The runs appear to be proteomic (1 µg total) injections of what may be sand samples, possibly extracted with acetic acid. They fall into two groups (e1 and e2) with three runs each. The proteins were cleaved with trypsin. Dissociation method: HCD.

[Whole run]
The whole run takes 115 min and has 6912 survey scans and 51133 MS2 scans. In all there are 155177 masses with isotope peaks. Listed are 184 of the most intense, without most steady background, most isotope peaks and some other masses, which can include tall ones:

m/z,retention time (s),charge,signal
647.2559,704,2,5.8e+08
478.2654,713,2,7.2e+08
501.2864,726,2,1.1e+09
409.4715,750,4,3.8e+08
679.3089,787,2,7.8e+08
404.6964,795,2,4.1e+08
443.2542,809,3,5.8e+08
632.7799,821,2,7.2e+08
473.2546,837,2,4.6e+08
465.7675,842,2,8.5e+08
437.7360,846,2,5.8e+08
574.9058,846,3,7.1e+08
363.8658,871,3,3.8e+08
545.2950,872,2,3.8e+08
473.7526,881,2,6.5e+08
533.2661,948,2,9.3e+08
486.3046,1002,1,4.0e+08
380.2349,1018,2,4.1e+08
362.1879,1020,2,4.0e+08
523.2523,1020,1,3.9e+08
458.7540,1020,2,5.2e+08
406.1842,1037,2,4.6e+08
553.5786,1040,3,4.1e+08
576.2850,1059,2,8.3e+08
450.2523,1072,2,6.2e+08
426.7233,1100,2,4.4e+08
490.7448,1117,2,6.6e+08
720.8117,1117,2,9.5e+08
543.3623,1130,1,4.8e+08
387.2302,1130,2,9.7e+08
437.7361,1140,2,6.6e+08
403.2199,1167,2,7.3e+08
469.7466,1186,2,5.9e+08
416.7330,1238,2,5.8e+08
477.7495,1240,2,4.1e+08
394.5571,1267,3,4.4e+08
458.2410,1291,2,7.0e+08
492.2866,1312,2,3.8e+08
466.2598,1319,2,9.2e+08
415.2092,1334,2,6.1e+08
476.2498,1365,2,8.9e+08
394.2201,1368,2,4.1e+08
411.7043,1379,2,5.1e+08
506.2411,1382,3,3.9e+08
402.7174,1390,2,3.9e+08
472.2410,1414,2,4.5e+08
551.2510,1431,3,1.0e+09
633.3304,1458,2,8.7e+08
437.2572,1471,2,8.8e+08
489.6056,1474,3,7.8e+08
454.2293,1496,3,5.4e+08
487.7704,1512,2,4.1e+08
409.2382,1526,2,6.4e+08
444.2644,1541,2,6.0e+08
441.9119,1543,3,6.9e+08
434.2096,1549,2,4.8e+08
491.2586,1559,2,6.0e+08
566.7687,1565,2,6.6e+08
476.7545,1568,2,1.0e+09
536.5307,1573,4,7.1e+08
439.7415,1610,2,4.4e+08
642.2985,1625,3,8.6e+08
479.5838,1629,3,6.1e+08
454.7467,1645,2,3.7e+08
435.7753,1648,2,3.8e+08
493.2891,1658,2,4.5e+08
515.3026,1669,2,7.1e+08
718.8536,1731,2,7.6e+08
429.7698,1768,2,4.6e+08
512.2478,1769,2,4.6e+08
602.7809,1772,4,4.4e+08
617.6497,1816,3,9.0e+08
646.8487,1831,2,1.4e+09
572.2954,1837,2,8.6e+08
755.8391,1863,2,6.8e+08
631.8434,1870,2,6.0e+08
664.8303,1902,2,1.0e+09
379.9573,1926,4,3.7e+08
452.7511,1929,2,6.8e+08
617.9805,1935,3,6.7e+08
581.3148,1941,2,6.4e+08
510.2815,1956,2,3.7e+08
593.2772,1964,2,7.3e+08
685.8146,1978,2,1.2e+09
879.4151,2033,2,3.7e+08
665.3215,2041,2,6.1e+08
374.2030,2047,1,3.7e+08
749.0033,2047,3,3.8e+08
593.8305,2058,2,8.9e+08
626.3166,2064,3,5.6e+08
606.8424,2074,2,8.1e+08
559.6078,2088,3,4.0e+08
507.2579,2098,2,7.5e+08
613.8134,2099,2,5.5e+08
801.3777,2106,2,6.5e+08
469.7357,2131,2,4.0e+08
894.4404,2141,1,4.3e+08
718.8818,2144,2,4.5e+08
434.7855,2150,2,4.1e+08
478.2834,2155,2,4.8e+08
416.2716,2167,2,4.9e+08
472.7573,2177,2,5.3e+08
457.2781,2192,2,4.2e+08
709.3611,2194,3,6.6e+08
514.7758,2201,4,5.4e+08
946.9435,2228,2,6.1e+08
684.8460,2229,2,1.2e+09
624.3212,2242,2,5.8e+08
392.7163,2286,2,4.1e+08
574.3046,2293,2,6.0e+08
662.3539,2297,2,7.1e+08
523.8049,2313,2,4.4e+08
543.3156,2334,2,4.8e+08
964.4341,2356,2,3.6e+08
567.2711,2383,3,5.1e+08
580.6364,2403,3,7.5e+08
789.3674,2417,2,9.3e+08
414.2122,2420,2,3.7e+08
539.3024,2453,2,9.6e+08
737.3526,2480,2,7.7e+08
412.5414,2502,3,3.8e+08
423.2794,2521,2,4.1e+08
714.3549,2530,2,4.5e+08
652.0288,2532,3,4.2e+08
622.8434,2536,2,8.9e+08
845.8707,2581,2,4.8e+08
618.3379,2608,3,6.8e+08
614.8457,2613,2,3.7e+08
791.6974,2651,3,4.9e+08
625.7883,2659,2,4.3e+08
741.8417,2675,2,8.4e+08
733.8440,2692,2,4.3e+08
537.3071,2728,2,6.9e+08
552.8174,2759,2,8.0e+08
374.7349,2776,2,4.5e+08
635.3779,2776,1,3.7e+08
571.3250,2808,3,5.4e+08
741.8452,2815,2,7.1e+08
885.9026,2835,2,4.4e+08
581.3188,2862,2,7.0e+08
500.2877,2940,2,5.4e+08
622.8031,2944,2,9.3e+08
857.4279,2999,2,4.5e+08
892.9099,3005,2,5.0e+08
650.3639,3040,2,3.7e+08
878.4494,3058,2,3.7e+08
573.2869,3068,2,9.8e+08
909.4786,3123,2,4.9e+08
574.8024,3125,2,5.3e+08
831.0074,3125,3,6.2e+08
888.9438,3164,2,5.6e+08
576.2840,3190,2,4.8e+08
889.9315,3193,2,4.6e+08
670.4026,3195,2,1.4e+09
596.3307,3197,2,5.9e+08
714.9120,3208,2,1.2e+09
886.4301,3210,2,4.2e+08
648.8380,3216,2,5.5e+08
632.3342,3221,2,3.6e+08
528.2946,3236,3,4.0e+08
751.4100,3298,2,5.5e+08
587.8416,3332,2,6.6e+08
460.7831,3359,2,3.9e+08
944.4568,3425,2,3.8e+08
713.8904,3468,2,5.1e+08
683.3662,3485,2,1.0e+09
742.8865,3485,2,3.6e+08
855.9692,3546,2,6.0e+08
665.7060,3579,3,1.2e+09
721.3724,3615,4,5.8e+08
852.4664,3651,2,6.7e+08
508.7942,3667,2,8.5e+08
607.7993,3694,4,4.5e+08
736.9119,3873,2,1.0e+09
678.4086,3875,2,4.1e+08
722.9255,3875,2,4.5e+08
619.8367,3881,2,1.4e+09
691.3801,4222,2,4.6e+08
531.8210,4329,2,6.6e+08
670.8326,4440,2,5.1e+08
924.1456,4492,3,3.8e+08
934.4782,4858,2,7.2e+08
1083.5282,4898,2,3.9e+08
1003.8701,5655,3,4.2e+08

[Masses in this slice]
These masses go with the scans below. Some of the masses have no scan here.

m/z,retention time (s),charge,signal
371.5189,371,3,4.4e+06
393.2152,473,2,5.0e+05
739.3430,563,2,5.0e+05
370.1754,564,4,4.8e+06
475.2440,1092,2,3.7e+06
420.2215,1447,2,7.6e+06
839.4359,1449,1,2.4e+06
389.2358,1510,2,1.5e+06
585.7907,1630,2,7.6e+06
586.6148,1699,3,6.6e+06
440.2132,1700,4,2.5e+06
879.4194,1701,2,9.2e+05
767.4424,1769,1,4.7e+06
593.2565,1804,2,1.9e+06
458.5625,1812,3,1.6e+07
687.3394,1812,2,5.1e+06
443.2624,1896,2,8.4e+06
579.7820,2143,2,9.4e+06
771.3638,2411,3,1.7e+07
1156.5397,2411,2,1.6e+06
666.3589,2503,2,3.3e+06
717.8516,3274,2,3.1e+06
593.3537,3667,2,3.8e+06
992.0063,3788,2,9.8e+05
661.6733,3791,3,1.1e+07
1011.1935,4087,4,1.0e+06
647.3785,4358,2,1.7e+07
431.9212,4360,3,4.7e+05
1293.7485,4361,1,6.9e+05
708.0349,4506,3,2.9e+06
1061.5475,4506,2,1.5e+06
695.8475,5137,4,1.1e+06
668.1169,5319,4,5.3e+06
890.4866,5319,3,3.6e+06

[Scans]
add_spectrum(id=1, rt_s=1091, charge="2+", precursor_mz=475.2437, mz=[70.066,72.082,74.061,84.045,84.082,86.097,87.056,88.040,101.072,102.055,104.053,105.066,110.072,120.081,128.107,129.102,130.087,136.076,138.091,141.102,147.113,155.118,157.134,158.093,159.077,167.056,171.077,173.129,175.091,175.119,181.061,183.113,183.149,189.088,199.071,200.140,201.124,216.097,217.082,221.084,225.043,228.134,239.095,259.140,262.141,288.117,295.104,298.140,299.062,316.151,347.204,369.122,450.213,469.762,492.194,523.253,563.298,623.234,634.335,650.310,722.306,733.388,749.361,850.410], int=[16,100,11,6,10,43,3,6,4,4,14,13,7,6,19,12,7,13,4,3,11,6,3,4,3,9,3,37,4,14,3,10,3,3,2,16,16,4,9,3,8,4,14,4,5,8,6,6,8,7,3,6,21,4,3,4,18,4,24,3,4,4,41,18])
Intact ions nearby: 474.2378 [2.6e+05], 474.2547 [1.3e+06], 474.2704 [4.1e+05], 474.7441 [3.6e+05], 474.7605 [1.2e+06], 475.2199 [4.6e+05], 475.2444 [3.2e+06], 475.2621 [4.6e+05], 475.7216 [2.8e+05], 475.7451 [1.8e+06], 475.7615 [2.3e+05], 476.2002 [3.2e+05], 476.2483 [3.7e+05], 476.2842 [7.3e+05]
Possible identities:
* VTDALCATR (0.99)
Peak labels: {"175.119": "y1", "347.204": "y3", "450.213": "y4", "563.298": "y5", "634.335": "y6", "749.361": "y7", "850.410": "y8", "201.124": "b2", "316.151": "b3", "158.093": "y1-17", "259.140": "y2-17", "183.113": "b2-18", "298.140": "b3-18", "173.129": "a2", "189.088": "int. TD-28", "199.071": "int. TD-18", "217.082": "int. TD", "288.117": "int. TDA", "72.082": "immonium V", "74.061": "immonium T", "86.097": "immonium L/I", "88.040": "immonium D"}

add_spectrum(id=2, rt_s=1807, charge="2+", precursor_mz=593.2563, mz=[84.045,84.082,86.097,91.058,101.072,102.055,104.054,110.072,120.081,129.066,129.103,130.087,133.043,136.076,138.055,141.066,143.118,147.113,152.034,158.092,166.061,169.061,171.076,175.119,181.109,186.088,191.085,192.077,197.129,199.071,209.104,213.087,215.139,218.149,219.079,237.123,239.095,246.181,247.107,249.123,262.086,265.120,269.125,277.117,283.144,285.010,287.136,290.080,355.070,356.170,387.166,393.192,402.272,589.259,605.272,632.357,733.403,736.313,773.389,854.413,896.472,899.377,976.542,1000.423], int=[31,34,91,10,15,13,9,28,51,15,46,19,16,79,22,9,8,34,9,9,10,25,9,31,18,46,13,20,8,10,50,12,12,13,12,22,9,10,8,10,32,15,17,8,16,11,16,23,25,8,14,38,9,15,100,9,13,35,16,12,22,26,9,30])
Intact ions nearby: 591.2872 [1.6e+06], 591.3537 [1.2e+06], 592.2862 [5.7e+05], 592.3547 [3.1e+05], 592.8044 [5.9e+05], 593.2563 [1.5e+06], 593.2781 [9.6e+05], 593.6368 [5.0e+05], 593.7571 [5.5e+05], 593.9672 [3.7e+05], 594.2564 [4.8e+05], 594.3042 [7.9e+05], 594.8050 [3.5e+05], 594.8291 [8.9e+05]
Possible identities:
* GQTYMPDMSR (0.99)
Peak labels: {"175.119": "y1", "393.192": "y3", "605.272": "y5", "736.313": "y6", "899.377": "y7", "1000.423": "y8", "186.088": "b2", "287.136": "b3", "169.061": "b2-17", "269.125": "b3-18", "158.092": "a2", "84.045": "immonium Q-17", "101.072": "immonium Q", "104.054": "immonium M", "136.076": "immonium Y"}

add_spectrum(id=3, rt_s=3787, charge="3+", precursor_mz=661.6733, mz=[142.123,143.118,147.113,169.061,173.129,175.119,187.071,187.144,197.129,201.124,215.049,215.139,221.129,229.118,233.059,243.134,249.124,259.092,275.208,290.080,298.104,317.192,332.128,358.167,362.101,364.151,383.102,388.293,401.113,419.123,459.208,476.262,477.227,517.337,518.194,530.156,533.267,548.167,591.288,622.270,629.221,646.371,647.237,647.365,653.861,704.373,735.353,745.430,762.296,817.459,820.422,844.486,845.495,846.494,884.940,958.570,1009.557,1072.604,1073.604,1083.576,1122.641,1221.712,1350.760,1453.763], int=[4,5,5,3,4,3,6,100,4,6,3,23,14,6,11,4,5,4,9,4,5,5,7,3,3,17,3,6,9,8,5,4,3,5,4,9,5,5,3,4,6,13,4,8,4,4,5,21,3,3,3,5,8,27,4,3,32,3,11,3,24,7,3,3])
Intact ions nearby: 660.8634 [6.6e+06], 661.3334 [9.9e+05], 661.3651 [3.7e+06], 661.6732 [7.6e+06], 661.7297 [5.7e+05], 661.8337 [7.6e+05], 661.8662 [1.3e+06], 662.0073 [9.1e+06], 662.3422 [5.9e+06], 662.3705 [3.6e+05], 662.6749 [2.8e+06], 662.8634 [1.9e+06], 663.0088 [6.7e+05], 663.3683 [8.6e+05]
Possible identities:
* TLEGECEVLYTVEEIKK (0.99)
Peak labels: {"147.113": "y1", "275.208": "y2", "388.293": "y3", "517.337": "y4", "846.494": "y7", "1009.557": "y8", "1122.641": "y9", "1221.712": "y10", "1350.760": "y11", "1453.763": "y12", "820.422": "y14^2+", "884.940": "y15^2+", "215.139": "b2", "762.296": "b7", "197.129": "b2-18", "187.144": "a2", "169.061": "int. EG-18", "173.129": "int. TV-28", "187.071": "int. EG", "201.124": "int. TV", "215.049": "int. EC-18", "229.118": "int. EV", "233.059": "int. EC", "243.134": "int. LE", "259.092": "int. EE", "290.080": "int. GEC", "332.128": "int. CEV", "362.101": "int. ECE", "419.123": "int. EGEC", "459.208": "int. TVEE"}

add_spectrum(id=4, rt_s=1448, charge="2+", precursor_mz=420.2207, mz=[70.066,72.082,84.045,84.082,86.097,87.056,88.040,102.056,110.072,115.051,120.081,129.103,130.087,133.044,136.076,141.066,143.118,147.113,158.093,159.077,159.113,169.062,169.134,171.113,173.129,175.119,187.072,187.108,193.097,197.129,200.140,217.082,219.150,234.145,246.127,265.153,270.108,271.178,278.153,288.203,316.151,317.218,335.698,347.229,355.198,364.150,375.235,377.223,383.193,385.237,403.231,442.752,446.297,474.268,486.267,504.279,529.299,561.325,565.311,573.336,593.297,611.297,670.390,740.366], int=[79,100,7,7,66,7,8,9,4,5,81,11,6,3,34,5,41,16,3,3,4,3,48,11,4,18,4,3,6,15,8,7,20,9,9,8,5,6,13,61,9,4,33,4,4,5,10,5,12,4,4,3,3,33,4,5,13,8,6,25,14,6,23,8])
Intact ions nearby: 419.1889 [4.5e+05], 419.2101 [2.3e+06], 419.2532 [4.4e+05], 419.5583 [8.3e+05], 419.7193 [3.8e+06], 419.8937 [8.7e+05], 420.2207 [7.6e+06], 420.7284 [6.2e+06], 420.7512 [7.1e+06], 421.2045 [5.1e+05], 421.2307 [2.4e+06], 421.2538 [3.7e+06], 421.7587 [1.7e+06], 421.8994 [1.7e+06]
Possible identities:
* VFSEVMK (0.99)
Peak labels: {"147.113": "y1", "278.153": "y2", "377.223": "y3", "593.297": "y5", "740.366": "y6", "129.103": "y1-18", "130.087": "y1-17", "219.150": "a2", "316.151": "int. SEV", "364.150": "int. FSE", "72.082": "immonium V", "84.045": "immonium E-18", "84.082": "immonium K-17", "102.056": "immonium E", "120.081": "immonium F"}

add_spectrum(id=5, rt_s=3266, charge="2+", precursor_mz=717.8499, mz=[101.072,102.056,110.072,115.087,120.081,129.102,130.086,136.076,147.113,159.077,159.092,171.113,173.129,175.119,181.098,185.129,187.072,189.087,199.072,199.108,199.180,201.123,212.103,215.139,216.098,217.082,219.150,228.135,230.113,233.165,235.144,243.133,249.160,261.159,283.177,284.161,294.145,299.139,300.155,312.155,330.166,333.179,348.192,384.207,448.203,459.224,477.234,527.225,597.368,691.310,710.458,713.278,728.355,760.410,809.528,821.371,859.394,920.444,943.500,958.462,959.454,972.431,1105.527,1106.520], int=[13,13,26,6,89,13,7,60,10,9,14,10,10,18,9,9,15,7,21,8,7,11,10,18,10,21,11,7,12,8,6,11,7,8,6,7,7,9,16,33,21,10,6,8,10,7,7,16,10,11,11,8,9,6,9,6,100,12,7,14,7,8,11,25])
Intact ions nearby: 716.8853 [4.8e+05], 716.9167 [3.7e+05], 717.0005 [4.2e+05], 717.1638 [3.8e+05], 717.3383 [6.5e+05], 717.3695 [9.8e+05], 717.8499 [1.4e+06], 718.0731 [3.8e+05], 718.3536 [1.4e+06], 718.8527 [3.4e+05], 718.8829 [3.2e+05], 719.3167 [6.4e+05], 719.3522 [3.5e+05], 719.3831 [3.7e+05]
Possible identities:
* ESIFVPAGWDGEK (0.99)
Peak labels: {"147.113": "y1", "333.179": "y3", "448.203": "y4", "691.310": "y6", "859.394": "y8", "958.462": "y9", "1105.527": "y10", "217.082": "b2", "330.166": "b3", "477.234": "b4", "129.102": "y1-18", "130.086": "y1-17", "199.072": "b2-18", "312.155": "b3-18", "459.224": "b4-18", "102.056": "a1", "189.087": "a2", "159.077": "int. GE-28", "173.129": "int. SI-28", "187.072": "int. GE", "201.123": "int. SI", "233.165": "int. IF-28", "261.159": "int. IF", "348.192": "int. SIF", "527.225": "int. PAGWD", "120.081": "immonium F", "159.092": "immonium W"}

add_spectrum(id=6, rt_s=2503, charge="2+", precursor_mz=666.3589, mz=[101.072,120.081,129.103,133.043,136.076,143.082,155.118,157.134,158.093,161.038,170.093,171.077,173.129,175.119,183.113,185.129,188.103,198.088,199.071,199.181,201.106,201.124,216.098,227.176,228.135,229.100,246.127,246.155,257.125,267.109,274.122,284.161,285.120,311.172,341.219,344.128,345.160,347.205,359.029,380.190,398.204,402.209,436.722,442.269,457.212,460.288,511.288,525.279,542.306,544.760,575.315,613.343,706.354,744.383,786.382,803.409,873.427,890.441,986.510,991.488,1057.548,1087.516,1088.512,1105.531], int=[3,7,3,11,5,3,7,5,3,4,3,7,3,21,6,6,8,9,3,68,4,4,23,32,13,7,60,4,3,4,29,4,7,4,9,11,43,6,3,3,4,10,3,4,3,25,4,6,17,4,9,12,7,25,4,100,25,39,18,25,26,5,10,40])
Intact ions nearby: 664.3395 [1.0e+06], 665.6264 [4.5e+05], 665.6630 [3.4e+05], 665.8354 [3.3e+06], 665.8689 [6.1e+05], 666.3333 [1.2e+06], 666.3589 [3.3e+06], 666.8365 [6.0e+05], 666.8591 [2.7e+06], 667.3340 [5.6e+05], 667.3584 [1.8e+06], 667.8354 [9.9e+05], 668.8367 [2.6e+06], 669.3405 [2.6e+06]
Possible identities:
* LLNTSPMDITAR (0.90)
Peak labels: {"175.119": "y1", "246.155": "y2", "347.205": "y3", "460.288": "y4", "575.315": "y5", "706.354": "y6", "803.409": "y7", "402.209": "y7^2+", "890.441": "y8", "991.488": "y9", "1105.531": "y10", "227.176": "b2", "341.219": "b3", "442.269": "b4", "158.093": "y1-17", "786.382": "y7-17", "436.722": "y8-18^2+", "1087.516": "y10-18", "1088.512": "y10-17", "544.760": "y10-17^2+", "511.288": "b5-18", "199.181": "a2", "188.103": "int. NT-28", "198.088": "int. NT-18", "201.106": "int. PM-28", "216.098": "int. NT", "228.135": "int. LN", "229.100": "int. PM", "344.128": "int. PMD", "457.212": "int. PMDI"}
Likely interfering peptide: C(cam)LALEMAPNGVR (2+, m/z 665.84): b2 274.122, b3 345.160, y5 542.306, y6 613.343, y7 744.383, y8 873.427, y9 986.510, y10 1057.548

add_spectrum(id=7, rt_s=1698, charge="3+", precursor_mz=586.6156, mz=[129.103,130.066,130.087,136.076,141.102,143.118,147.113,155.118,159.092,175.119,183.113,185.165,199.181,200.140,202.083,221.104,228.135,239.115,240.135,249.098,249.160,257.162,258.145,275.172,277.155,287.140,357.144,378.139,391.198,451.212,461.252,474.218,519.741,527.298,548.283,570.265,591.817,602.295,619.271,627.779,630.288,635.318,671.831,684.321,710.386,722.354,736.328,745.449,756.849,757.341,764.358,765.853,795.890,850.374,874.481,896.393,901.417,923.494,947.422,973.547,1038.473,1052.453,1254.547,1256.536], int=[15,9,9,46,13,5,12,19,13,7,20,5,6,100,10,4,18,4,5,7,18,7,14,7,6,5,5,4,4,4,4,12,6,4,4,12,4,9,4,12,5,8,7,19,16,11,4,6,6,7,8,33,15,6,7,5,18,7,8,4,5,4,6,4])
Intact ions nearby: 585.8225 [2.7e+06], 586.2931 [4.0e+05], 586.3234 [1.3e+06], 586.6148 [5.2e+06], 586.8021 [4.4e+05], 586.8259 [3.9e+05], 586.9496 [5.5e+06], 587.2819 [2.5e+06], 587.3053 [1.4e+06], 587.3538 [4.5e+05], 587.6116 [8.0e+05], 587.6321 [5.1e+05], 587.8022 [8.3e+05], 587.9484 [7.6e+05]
Possible identities:
* NIYLDTHHESSWQK (0.99)
Peak labels: {"147.113": "y1", "275.172": "y2", "461.252": "y3", "548.283": "y4", "635.318": "y5", "764.358": "y6", "901.417": "y7", "451.212": "y7^2+", "1038.473": "y8", "519.741": "y8^2+", "570.265": "y9^2+", "1254.547": "y10", "627.779": "y10^2+", "684.321": "y11^2+", "765.853": "y12^2+", "228.135": "b2", "391.198": "b3", "129.103": "y1-18", "130.087": "y1-17", "257.162": "y2-18", "258.145": "y2-17", "619.271": "y10-17^2+", "756.849": "y12-18^2+", "757.341": "y12-17^2+", "200.140": "a2", "221.104": "int. TH-18", "239.115": "int. TH", "249.160": "int. IY-28", "277.155": "int. IY", "136.076": "immonium Y", "159.092": "immonium W"}

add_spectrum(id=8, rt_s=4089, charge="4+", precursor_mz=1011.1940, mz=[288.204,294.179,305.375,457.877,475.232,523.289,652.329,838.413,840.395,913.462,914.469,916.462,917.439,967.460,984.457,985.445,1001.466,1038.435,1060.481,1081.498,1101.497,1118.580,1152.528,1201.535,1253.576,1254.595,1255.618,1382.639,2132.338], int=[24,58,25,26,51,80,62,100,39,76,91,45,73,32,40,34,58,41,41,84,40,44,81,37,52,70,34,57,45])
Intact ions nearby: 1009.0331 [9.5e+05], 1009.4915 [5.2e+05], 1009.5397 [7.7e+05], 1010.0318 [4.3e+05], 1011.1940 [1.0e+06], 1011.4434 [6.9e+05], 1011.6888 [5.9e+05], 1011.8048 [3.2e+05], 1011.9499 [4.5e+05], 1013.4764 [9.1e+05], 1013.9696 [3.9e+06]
Possible identities:
* ALGTMDQNAVSSEWDDHTGISADEQETANEWETQFK selected as M+1 (0.90)
Peak labels: {"294.179": "y2", "523.289": "y4", "652.329": "y5", "838.413": "y6", "967.460": "y7", "1081.498": "y8", "1152.528": "y9", "1253.576": "y10", "1382.639": "y11", "1001.466": "b10", "1201.535": "b23^2+", "475.232": "y7-18^2+", "984.457": "b10-17"}

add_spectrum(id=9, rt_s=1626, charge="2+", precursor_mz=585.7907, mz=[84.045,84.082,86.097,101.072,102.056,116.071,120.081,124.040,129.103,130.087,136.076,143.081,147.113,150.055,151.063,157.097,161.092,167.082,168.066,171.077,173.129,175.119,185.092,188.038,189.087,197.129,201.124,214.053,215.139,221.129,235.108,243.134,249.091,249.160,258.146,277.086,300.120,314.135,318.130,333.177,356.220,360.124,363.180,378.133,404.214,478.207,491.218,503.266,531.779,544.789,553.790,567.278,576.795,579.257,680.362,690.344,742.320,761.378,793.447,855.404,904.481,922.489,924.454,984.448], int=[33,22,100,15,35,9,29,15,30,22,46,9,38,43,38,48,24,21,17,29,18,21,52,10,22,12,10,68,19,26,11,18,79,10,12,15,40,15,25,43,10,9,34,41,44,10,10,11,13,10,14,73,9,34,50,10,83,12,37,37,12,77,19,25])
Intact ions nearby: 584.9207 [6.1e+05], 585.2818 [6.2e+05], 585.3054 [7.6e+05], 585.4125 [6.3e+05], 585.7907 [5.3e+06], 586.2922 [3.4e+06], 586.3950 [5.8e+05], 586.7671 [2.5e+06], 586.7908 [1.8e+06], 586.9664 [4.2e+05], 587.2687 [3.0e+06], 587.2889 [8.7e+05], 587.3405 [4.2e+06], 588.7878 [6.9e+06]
Possible identities:
* TM(ox)ELIYAGEK (0.99)
Peak labels: {"147.113": "y1", "333.177": "y3", "404.214": "y4", "567.278": "y5", "680.362": "y6", "793.447": "y7", "922.489": "y8", "249.091": "b2", "378.133": "b3", "491.218": "b4", "129.103": "y1-18", "130.087": "y1-17", "258.146": "y2-18", "904.481": "y8-18", "185.092": "b2-64", "314.135": "b3-64", "360.124": "b3-18", "553.790": "parent-64^2+", "356.220": "int. ELI", "84.045": "immonium E-18", "84.082": "immonium K-17", "86.097": "immonium L/I", "102.056": "immonium E", "136.076": "immonium Y"}

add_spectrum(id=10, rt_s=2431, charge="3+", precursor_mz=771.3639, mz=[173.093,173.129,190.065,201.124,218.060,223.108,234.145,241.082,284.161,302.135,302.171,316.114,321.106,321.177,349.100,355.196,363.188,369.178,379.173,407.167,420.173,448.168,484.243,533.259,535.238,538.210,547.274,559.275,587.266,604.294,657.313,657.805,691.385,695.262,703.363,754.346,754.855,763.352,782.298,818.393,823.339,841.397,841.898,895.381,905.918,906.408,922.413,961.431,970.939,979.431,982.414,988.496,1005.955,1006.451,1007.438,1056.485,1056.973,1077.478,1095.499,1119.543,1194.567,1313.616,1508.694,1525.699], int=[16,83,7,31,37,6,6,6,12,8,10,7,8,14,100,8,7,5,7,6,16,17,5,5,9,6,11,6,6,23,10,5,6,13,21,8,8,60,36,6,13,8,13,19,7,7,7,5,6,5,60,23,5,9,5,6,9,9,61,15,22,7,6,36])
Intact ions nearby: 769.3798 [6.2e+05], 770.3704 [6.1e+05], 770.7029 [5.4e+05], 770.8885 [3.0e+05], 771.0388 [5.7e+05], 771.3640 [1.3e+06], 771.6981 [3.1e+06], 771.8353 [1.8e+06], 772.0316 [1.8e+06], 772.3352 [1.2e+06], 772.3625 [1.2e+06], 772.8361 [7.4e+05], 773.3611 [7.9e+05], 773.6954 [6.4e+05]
Possible identities:
* TVTAEEGVPDGHMGLDVGPESSK (0.99)
Peak labels: {"234.145": "y2", "321.177": "y3", "547.274": "y5", "604.294": "y6", "703.363": "y7", "818.393": "y8", "988.496": "y10", "1119.543": "y11", "1313.616": "y13", "657.313": "y13^2+", "1525.699": "y15", "763.352": "y15^2+", "841.397": "y17^2+", "905.918": "y18^2+", "1005.955": "y20^2+", "201.124": "b2", "302.171": "b3", "1056.485": "b11", "587.266": "y6-17", "754.346": "y15-18^2+", "961.431": "y19-18^2+", "284.161": "b3-18", "355.196": "b4-18", "484.243": "b5-18", "173.129": "a2", "173.093": "int. TA", "302.135": "int. TAE", "316.114": "int. EEG", "369.178": "int. GVPD", "407.167": "int. PDGH", "538.210": "int. PDGHM", "754.855": "y15-18^2+ 13C", "841.898": "y17^2+ 13C", "1006.451": "y20^2+ 13C"}

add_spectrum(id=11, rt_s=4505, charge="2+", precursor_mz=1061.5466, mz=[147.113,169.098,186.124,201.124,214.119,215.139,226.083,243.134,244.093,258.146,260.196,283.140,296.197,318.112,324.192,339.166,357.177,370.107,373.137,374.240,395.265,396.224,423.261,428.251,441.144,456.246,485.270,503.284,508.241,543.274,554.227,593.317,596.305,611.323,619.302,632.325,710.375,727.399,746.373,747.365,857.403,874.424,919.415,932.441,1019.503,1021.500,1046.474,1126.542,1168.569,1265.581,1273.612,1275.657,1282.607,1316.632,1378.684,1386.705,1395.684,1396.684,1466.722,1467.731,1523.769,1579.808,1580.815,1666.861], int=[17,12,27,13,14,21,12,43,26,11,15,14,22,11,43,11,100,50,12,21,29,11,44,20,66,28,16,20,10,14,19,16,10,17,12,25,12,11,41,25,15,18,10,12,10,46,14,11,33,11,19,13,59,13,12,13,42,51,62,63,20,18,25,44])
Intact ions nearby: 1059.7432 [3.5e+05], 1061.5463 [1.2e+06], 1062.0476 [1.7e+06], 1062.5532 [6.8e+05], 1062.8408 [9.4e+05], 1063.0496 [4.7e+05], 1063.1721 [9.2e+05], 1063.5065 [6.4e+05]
Possible identities:
* LENVSLALNFFQNEENIK (0.99)
Peak labels: {"147.113": "y1", "260.196": "y2", "374.240": "y3", "503.284": "y4", "632.325": "y5", "746.373": "y6", "874.424": "y7", "1021.500": "y8", "1168.569": "y9", "1282.607": "y10", "1395.684": "y11", "1466.722": "y12", "1579.808": "y13", "1666.861": "y14", "243.134": "b2", "357.177": "b3", "456.246": "b4", "543.274": "b5", "727.399": "b7", "485.270": "y4-18", "857.403": "y7-17", "1265.581": "y10-17", "1378.684": "y11-17", "339.166": "b3-18", "710.375": "b7-17", "215.139": "a2", "428.251": "a4", "186.124": "int. NV-28", "201.124": "int. SL", "214.119": "int. NV", "226.083": "int. EN-18", "244.093": "int. EN", "373.137": "int. NEE", "1396.684": "y11 13C", "1467.731": "y12 13C", "1580.815": "y13 13C"}

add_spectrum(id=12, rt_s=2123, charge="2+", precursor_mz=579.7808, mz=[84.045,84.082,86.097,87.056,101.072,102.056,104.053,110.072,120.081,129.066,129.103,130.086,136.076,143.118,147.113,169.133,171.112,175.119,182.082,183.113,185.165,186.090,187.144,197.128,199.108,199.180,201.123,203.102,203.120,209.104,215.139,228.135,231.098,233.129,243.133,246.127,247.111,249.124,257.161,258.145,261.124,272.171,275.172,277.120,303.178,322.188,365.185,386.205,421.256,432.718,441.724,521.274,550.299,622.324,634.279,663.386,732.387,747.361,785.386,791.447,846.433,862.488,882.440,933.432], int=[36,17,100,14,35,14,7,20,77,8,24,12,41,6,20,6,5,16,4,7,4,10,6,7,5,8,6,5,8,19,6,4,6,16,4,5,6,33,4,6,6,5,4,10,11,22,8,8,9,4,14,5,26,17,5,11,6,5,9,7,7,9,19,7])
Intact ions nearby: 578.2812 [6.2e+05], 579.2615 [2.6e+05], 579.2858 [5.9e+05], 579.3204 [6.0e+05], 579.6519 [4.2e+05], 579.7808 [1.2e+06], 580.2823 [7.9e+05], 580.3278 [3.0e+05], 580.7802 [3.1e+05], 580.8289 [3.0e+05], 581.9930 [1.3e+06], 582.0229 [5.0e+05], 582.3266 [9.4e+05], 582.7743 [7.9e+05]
Possible identities:
* FEPYTGVSMK (0.99)
Peak labels: {"147.113": "y1", "365.185": "y3", "521.274": "y5", "622.324": "y6", "785.386": "y7", "882.440": "y8", "441.724": "y8^2+", "277.120": "b2", "129.103": "y1-18", "130.086": "y1-17", "261.124": "y2-17", "432.718": "y8-18^2+", "249.124": "a2", "258.145": "int. TGV", "84.045": "immonium E-18", "84.082": "immonium K-17", "102.056": "immonium E", "104.053": "immonium M", "120.081": "immonium F", "136.076": "immonium Y"}
Likely interfering peptide: AHLVEIQVNGGTIEQK (3+, m/z 579.32): b2 209.104, y2 275.172, b3 322.188, b4 421.256, b5 550.299, b6 663.386, y7 732.387, b7 791.447, y8 846.433

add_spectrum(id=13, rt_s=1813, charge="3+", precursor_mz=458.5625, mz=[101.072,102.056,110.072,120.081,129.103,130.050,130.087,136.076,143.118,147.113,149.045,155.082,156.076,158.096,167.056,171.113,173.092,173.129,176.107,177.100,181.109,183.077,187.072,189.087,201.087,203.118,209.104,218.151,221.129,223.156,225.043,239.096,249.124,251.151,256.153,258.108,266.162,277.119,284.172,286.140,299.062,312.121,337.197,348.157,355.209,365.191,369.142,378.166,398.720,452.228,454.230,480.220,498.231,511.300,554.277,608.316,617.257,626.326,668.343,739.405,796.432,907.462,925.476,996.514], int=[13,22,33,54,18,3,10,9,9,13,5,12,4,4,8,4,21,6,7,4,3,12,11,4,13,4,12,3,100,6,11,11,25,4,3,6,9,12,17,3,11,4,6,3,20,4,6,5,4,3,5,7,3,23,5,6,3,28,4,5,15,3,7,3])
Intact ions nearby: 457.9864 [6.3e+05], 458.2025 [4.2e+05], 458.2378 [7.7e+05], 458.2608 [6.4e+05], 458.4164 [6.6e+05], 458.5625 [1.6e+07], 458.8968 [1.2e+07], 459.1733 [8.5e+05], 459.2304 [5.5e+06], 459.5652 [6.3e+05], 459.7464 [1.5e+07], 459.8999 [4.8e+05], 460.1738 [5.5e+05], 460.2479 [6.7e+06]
Possible identities:
* TFEAEGLDGVAHK (0.99)
Peak labels: {"147.113": "y1", "284.172": "y2", "355.209": "y3", "511.300": "y5", "256.153": "y5^2+", "626.326": "y6", "739.405": "y7", "796.432": "y8", "398.720": "y8^2+", "925.476": "y9", "996.514": "y10", "249.124": "b2", "378.166": "b3", "129.103": "y1-18", "130.087": "y1-17", "266.162": "y2-18", "337.197": "y3-18", "608.316": "y6-18", "907.462": "y9-18", "554.277": "y11-18^2+", "617.257": "b6-18", "221.129": "a2", "143.118": "int. GL-28", "171.113": "int. GL", "173.092": "int. EA-28", "181.109": "int. AH-28", "183.077": "int. EA-18", "187.072": "int. EG", "201.087": "int. EA", "209.104": "int. AH", "258.108": "int. AEG", "277.119": "int. FE", "286.140": "int. GLD", "348.157": "int. FEA", "365.191": "int. GVAH", "102.056": "immonium E", "110.072": "immonium H", "120.081": "immonium F"}

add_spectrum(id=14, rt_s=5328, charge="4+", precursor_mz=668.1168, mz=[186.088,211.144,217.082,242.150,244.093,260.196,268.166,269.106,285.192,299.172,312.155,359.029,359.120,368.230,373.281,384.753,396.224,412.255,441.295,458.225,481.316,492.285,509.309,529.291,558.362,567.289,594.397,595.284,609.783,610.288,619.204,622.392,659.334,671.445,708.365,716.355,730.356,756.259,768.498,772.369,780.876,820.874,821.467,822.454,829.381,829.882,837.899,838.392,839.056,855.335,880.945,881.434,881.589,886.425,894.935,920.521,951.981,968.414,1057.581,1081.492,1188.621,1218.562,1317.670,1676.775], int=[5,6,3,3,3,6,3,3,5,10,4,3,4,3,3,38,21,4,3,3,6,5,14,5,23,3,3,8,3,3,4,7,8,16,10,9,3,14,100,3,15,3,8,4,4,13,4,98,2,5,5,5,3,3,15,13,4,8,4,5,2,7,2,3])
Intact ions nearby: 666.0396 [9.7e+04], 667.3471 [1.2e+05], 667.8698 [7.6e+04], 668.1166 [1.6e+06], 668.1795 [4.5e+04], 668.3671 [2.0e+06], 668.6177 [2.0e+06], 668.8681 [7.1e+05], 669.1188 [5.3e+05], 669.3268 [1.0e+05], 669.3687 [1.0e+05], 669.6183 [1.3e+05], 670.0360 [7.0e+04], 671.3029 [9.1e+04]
Possible identities:
* NTIQHILVHMENEDILPLGQILK selected as M+1 (0.90)
Peak labels: {"260.196": "y2", "373.281": "y3", "558.362": "y5", "671.445": "y6", "768.498": "y7", "384.753": "y7^2+", "881.589": "y8", "441.295": "y8^2+", "837.899": "b14^2+", "312.155": "b3-17", "829.381": "b14-17^2+", "268.166": "int. PLG", "299.172": "int. LGQ", "359.120": "int. NED", "396.224": "int. PLGQ", "412.255": "int. LGQI", "509.309": "int. PLGQI", "622.392": "int. PLGQIL", "829.882": "b14-17^2+ 13C"}

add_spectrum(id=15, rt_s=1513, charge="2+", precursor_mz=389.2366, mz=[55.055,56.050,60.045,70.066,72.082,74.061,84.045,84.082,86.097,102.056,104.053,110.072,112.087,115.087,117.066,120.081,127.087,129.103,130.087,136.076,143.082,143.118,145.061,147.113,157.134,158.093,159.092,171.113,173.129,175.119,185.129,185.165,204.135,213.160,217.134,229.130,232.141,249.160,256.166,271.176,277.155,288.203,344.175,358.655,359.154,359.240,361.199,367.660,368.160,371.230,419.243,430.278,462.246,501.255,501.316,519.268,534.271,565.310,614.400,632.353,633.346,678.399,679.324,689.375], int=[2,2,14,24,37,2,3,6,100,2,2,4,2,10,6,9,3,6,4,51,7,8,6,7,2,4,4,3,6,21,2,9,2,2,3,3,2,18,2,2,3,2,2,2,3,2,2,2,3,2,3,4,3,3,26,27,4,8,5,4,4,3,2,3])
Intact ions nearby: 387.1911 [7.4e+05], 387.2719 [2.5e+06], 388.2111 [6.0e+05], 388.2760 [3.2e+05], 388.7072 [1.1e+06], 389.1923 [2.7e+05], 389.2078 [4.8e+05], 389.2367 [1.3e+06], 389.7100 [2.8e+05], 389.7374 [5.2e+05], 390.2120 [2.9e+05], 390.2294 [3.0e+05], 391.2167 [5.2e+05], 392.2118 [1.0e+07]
Possible identities:
* YLAALAR (0.98)
Peak labels: {"175.119": "y1", "359.240": "y3", "430.278": "y4", "501.316": "y5", "614.400": "y6", "277.155": "b2", "158.093": "y1-17", "229.130": "y2-17", "249.160": "a2", "115.087": "int. AA-28", "143.082": "int. AA", "157.134": "int. LA-28", "185.129": "int. LA", "256.166": "int. LAA", "86.097": "immonium L/I", "112.087": "immonium R-17", "136.076": "immonium Y"}

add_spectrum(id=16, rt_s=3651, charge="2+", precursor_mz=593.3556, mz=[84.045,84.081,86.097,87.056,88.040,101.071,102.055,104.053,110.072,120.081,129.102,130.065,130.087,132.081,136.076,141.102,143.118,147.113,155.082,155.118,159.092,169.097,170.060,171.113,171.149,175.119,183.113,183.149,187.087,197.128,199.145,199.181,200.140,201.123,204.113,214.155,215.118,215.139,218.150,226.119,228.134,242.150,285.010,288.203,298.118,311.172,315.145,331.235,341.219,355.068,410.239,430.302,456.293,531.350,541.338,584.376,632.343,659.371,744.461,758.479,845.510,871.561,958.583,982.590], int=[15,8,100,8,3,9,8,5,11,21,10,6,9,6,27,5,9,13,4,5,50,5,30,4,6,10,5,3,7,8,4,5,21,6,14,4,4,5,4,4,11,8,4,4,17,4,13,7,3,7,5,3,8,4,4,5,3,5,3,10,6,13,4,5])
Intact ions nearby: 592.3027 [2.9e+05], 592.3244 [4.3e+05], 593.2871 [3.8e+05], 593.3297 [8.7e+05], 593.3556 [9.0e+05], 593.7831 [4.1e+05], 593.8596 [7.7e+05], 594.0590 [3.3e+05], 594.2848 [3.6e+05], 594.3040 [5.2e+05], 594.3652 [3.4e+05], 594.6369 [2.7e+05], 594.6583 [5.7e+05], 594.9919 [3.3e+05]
Possible identities:
* WQIGGITVLAK (0.99)
Peak labels: {"147.113": "y1", "218.150": "y2", "331.235": "y3", "430.302": "y4", "531.350": "y5", "758.479": "y8", "871.561": "y9", "315.145": "b2", "129.102": "y1-18", "130.087": "y1-17", "200.140": "y2-18", "201.123": "y2-17", "982.590": "y10-17", "298.118": "b2-17", "228.134": "int. IGG", "341.219": "int. IGGI", "84.045": "immonium Q-17", "84.081": "immonium K-17", "86.097": "immonium L/I", "101.071": "immonium Q", "159.092": "immonium W"}

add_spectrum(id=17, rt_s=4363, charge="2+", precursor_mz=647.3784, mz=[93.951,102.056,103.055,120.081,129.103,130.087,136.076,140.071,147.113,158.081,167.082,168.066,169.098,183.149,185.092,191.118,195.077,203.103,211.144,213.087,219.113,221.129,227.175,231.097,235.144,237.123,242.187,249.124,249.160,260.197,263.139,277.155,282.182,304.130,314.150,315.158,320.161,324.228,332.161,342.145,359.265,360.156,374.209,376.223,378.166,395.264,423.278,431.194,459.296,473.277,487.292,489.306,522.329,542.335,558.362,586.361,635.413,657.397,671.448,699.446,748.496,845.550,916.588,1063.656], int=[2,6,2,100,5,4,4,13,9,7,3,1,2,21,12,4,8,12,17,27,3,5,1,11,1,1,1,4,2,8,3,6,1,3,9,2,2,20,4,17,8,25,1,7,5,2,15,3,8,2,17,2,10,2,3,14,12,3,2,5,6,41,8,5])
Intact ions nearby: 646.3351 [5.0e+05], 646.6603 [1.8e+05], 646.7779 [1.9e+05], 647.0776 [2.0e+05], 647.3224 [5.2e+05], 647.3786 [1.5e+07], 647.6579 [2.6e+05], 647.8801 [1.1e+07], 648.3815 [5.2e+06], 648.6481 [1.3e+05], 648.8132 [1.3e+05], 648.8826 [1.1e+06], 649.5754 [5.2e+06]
Possible identities:
* ETFAPILYVLK (0.99)
Peak labels: {"147.113": "y1", "260.197": "y2", "359.265": "y3", "522.329": "y4", "635.413": "y5", "748.496": "y6", "845.550": "y7", "423.278": "y7^2+", "916.588": "y8", "1063.656": "y9", "231.097": "b2", "378.166": "b3", "129.103": "y1-18", "130.087": "y1-17", "242.187": "y2-18", "213.087": "b2-18", "360.156": "b3-18", "431.194": "b4-18", "102.056": "a1", "203.103": "a2", "169.098": "int. AP", "183.149": "int. PI-28", "191.118": "int. FA-28", "211.144": "int. PI", "219.113": "int. FA", "221.129": "int. TF-28", "227.175": "int. IL", "235.144": "int. YV-28", "249.124": "int. TF", "249.160": "int. LY-28", "263.139": "int. YV", "277.155": "int. LY", "282.182": "int. API", "320.161": "int. TFA", "324.228": "int. PIL", "376.223": "int. LYV", "395.264": "int. APIL", "487.292": "int. PILY", "489.306": "int. ILYV", "586.361": "int. PILYV", "699.446": "int. PILYVL", "120.081": "immonium F", "136.076": "immonium Y"}

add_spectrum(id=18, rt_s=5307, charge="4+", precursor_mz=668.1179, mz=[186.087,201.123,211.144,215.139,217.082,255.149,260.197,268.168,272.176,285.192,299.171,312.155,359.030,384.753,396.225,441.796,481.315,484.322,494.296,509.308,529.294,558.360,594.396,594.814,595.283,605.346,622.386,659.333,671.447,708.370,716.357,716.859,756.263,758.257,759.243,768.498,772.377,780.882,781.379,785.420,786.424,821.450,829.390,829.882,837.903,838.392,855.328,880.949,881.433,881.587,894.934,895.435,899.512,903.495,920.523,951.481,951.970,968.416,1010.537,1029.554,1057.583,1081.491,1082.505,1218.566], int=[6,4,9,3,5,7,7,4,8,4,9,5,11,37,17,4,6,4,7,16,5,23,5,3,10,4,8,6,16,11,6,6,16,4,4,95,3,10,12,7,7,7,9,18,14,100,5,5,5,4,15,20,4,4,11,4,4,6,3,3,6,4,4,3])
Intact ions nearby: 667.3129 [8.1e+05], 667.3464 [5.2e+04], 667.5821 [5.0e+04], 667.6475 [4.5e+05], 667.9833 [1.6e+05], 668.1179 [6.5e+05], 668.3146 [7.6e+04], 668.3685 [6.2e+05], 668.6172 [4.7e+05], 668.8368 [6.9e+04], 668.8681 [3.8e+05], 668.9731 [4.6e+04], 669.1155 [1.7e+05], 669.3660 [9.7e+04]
Possible identities:
* NTIQHILVHMENEDILPLGQILK selected as M+1 (0.90)
Peak labels: {"260.197": "y2", "558.360": "y5", "671.447": "y6", "768.498": "y7", "384.753": "y7^2+", "881.587": "y8", "837.903": "b14^2+", "312.155": "b3-17", "829.390": "b14-17^2+", "268.168": "int. PLG", "299.171": "int. LGQ", "396.225": "int. PLGQ", "509.308": "int. PLGQI"}

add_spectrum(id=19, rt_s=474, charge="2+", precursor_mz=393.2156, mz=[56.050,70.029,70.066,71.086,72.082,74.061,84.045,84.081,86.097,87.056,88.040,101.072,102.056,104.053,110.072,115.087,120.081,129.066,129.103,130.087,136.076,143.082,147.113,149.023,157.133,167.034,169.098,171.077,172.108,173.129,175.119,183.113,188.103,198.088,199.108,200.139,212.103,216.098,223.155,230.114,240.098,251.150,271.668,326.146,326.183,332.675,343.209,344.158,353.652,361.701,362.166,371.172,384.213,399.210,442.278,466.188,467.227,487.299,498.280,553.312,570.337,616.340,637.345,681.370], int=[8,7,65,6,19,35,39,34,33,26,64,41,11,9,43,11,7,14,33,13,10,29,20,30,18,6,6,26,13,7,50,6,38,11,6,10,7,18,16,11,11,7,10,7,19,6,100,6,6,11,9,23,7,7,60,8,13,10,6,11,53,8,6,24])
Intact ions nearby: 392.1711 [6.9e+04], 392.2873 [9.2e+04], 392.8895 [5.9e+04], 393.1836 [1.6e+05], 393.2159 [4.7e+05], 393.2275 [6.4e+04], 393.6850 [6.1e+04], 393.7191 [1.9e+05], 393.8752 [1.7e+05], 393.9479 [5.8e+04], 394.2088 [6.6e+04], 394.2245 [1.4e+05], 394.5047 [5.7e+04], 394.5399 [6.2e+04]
Possible identities:
* NTQVPAR (0.90)
Peak labels: {"175.119": "y1", "343.209": "y3", "442.278": "y4", "570.337": "y5", "216.098": "b2", "344.158": "b3", "326.183": "y3-17", "553.312": "y5-17", "198.088": "b2-18", "326.146": "b3-18", "87.056": "a1", "188.103": "a2", "384.213": "parent-18^2+", "70.066": "immonium P", "72.082": "immonium V", "74.061": "immonium T", "84.045": "immonium Q-17", "101.072": "immonium Q"}

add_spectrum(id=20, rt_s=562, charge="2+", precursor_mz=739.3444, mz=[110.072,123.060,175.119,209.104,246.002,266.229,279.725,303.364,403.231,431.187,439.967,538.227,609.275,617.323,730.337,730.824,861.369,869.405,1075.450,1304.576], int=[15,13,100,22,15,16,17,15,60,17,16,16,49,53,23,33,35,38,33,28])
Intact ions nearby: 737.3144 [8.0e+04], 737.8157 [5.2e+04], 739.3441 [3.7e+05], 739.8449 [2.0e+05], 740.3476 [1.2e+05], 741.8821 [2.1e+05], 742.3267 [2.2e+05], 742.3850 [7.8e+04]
Possible identities:
* AHREDHDVDLDR (0.90)
Peak labels: {"175.119": "y1", "403.231": "y3", "617.323": "y5", "869.405": "y7", "209.104": "b2", "609.275": "b5", "861.369": "b7", "431.187": "b7^2+", "1075.450": "b9", "538.227": "b9^2+", "730.337": "parent-18^2+", "730.824": "parent-17^2+", "110.072": "immonium H"}

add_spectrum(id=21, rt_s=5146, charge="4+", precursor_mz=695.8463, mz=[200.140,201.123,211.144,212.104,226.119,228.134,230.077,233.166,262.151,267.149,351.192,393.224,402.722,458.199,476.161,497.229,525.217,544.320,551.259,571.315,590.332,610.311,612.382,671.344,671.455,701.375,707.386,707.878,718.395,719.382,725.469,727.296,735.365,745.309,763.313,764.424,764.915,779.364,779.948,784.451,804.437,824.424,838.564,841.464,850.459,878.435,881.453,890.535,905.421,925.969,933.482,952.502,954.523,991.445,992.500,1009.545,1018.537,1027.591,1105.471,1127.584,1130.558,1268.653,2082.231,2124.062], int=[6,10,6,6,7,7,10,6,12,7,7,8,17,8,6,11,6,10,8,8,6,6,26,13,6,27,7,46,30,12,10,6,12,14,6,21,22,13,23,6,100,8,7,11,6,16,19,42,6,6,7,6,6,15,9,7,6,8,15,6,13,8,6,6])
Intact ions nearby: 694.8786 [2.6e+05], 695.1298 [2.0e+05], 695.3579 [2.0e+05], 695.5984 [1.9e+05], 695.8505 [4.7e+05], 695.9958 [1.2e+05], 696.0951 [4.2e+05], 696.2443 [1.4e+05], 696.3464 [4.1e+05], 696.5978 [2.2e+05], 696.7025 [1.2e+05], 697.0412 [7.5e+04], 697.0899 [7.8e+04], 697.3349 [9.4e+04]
Possible identities: none found

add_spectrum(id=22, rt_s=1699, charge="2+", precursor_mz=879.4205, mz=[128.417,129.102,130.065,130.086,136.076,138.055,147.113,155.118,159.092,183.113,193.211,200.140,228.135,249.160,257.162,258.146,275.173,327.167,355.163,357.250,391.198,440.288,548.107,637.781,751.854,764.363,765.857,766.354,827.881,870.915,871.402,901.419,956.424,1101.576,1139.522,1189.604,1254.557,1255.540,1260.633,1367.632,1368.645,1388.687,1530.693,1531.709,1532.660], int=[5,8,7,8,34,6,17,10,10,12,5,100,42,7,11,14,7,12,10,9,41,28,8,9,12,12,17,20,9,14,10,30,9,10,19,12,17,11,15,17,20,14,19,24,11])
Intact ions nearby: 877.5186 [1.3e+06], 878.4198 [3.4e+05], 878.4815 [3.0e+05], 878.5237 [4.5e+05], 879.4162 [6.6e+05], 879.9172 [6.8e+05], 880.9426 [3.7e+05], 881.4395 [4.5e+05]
The same neutral mass as scan 7, in a different charge state and at about the same time. Shared peaks include that scan's b2, b3, y1, y2, y6, y7, y10 and y12^2+.
Possible identities:
* NIYLDTHHESSWQK (0.99)
Peak labels: {"147.113": "y1", "275.173": "y2", "764.363": "y6", "901.419": "y7", "1139.522": "y9", "1254.557": "y10", "1367.632": "y11", "1530.693": "y12", "765.857": "y12^2+", "228.135": "b2", "391.198": "b3", "129.102": "y1-18", "130.086": "y1-17", "257.162": "y2-18", "258.146": "y2-17", "200.140": "a2", "870.915": "parent-17^2+", "136.076": "immonium Y", "159.092": "immonium W", "766.354": "y12^2+ 13C", "1368.645": "y11 13C", "1531.709": "y12 13C"}

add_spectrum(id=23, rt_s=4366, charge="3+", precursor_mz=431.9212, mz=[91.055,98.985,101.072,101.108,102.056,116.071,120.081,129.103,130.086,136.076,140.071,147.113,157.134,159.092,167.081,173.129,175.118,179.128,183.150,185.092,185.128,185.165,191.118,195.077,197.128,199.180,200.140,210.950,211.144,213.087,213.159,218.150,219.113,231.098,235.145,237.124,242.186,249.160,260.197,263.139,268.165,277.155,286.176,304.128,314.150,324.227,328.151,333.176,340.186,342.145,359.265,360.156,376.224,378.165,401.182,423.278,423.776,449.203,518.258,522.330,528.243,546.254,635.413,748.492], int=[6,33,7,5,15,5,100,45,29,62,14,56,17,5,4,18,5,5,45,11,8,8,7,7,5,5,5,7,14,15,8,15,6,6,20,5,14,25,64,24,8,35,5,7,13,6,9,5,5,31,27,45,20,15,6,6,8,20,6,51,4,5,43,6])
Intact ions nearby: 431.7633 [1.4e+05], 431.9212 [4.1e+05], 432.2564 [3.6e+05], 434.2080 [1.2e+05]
Same neutral mass as scan 17, at another charge and at about the same time. The peaks in common include that scan's b3, y1, y2, y3, y4, y5, y6 and y7^2+.
Possible identities:
* ETFAPILYVLK (0.99)
Peak labels: {"147.113": "y1", "260.197": "y2", "359.265": "y3", "522.330": "y4", "635.413": "y5", "748.492": "y6", "423.278": "y7^2+", "231.098": "b2", "378.165": "b3", "449.203": "b4", "546.254": "b5", "129.103": "y1-18", "130.086": "y1-17", "242.186": "y2-18", "213.087": "b2-18", "360.156": "b3-18", "528.243": "b5-18", "102.056": "a1", "518.258": "a5", "183.150": "int. PI-28", "185.165": "int. VL-28", "191.118": "int. FA-28", "211.144": "int. PI", "213.159": "int. VL", "219.113": "int. FA", "235.145": "int. YV-28", "249.160": "int. LY-28", "263.139": "int. YV", "277.155": "int. LY", "324.227": "int. PIL", "376.224": "int. LYV", "101.108": "immonium K", "120.081": "immonium F", "136.076": "immonium Y"}

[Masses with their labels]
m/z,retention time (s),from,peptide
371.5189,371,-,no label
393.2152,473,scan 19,NTQVPAR
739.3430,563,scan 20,AHREDHDVDLDR
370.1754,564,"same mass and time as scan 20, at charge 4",AHREDHDVDLDR
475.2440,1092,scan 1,VTDALCATR
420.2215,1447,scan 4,VFSEVMK
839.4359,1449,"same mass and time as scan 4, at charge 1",VFSEVMK
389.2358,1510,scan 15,YLAALAR
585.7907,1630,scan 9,TM(ox)ELIYAGEK
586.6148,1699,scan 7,NIYLDTHHESSWQK
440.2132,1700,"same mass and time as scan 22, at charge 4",NIYLDTHHESSWQK
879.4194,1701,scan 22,NIYLDTHHESSWQK
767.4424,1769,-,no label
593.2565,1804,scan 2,GQTYMPDMSR
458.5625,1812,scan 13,TFEAEGLDGVAHK
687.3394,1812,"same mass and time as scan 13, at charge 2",TFEAEGLDGVAHK
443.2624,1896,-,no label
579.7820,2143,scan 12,FEPYTGVSMK
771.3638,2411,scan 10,TVTAEEGVPDGHMGLDVGPESSK
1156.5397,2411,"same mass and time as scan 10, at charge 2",TVTAEEGVPDGHMGLDVGPESSK
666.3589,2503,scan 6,LLNTSPMDITAR
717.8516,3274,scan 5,ESIFVPAGWDGEK
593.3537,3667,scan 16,WQIGGITVLAK
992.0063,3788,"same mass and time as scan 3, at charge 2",TLEGECEVLYTVEEIKK
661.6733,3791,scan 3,TLEGECEVLYTVEEIKK
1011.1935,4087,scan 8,ALGTMDQNAVSSEWDDHTGISADEQETANEWETQFK selected as M+1
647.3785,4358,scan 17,ETFAPILYVLK
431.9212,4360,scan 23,ETFAPILYVLK
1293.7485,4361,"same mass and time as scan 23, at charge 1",ETFAPILYVLK
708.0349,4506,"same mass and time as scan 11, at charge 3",LENVSLALNFFQNEENIK
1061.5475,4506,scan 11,LENVSLALNFFQNEENIK
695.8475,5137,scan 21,no label
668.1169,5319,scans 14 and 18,NTIQHILVHMENEDILPLGQILK selected as M+1
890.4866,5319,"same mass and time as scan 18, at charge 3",NTIQHILVHMENEDILPLGQILK selected as M+1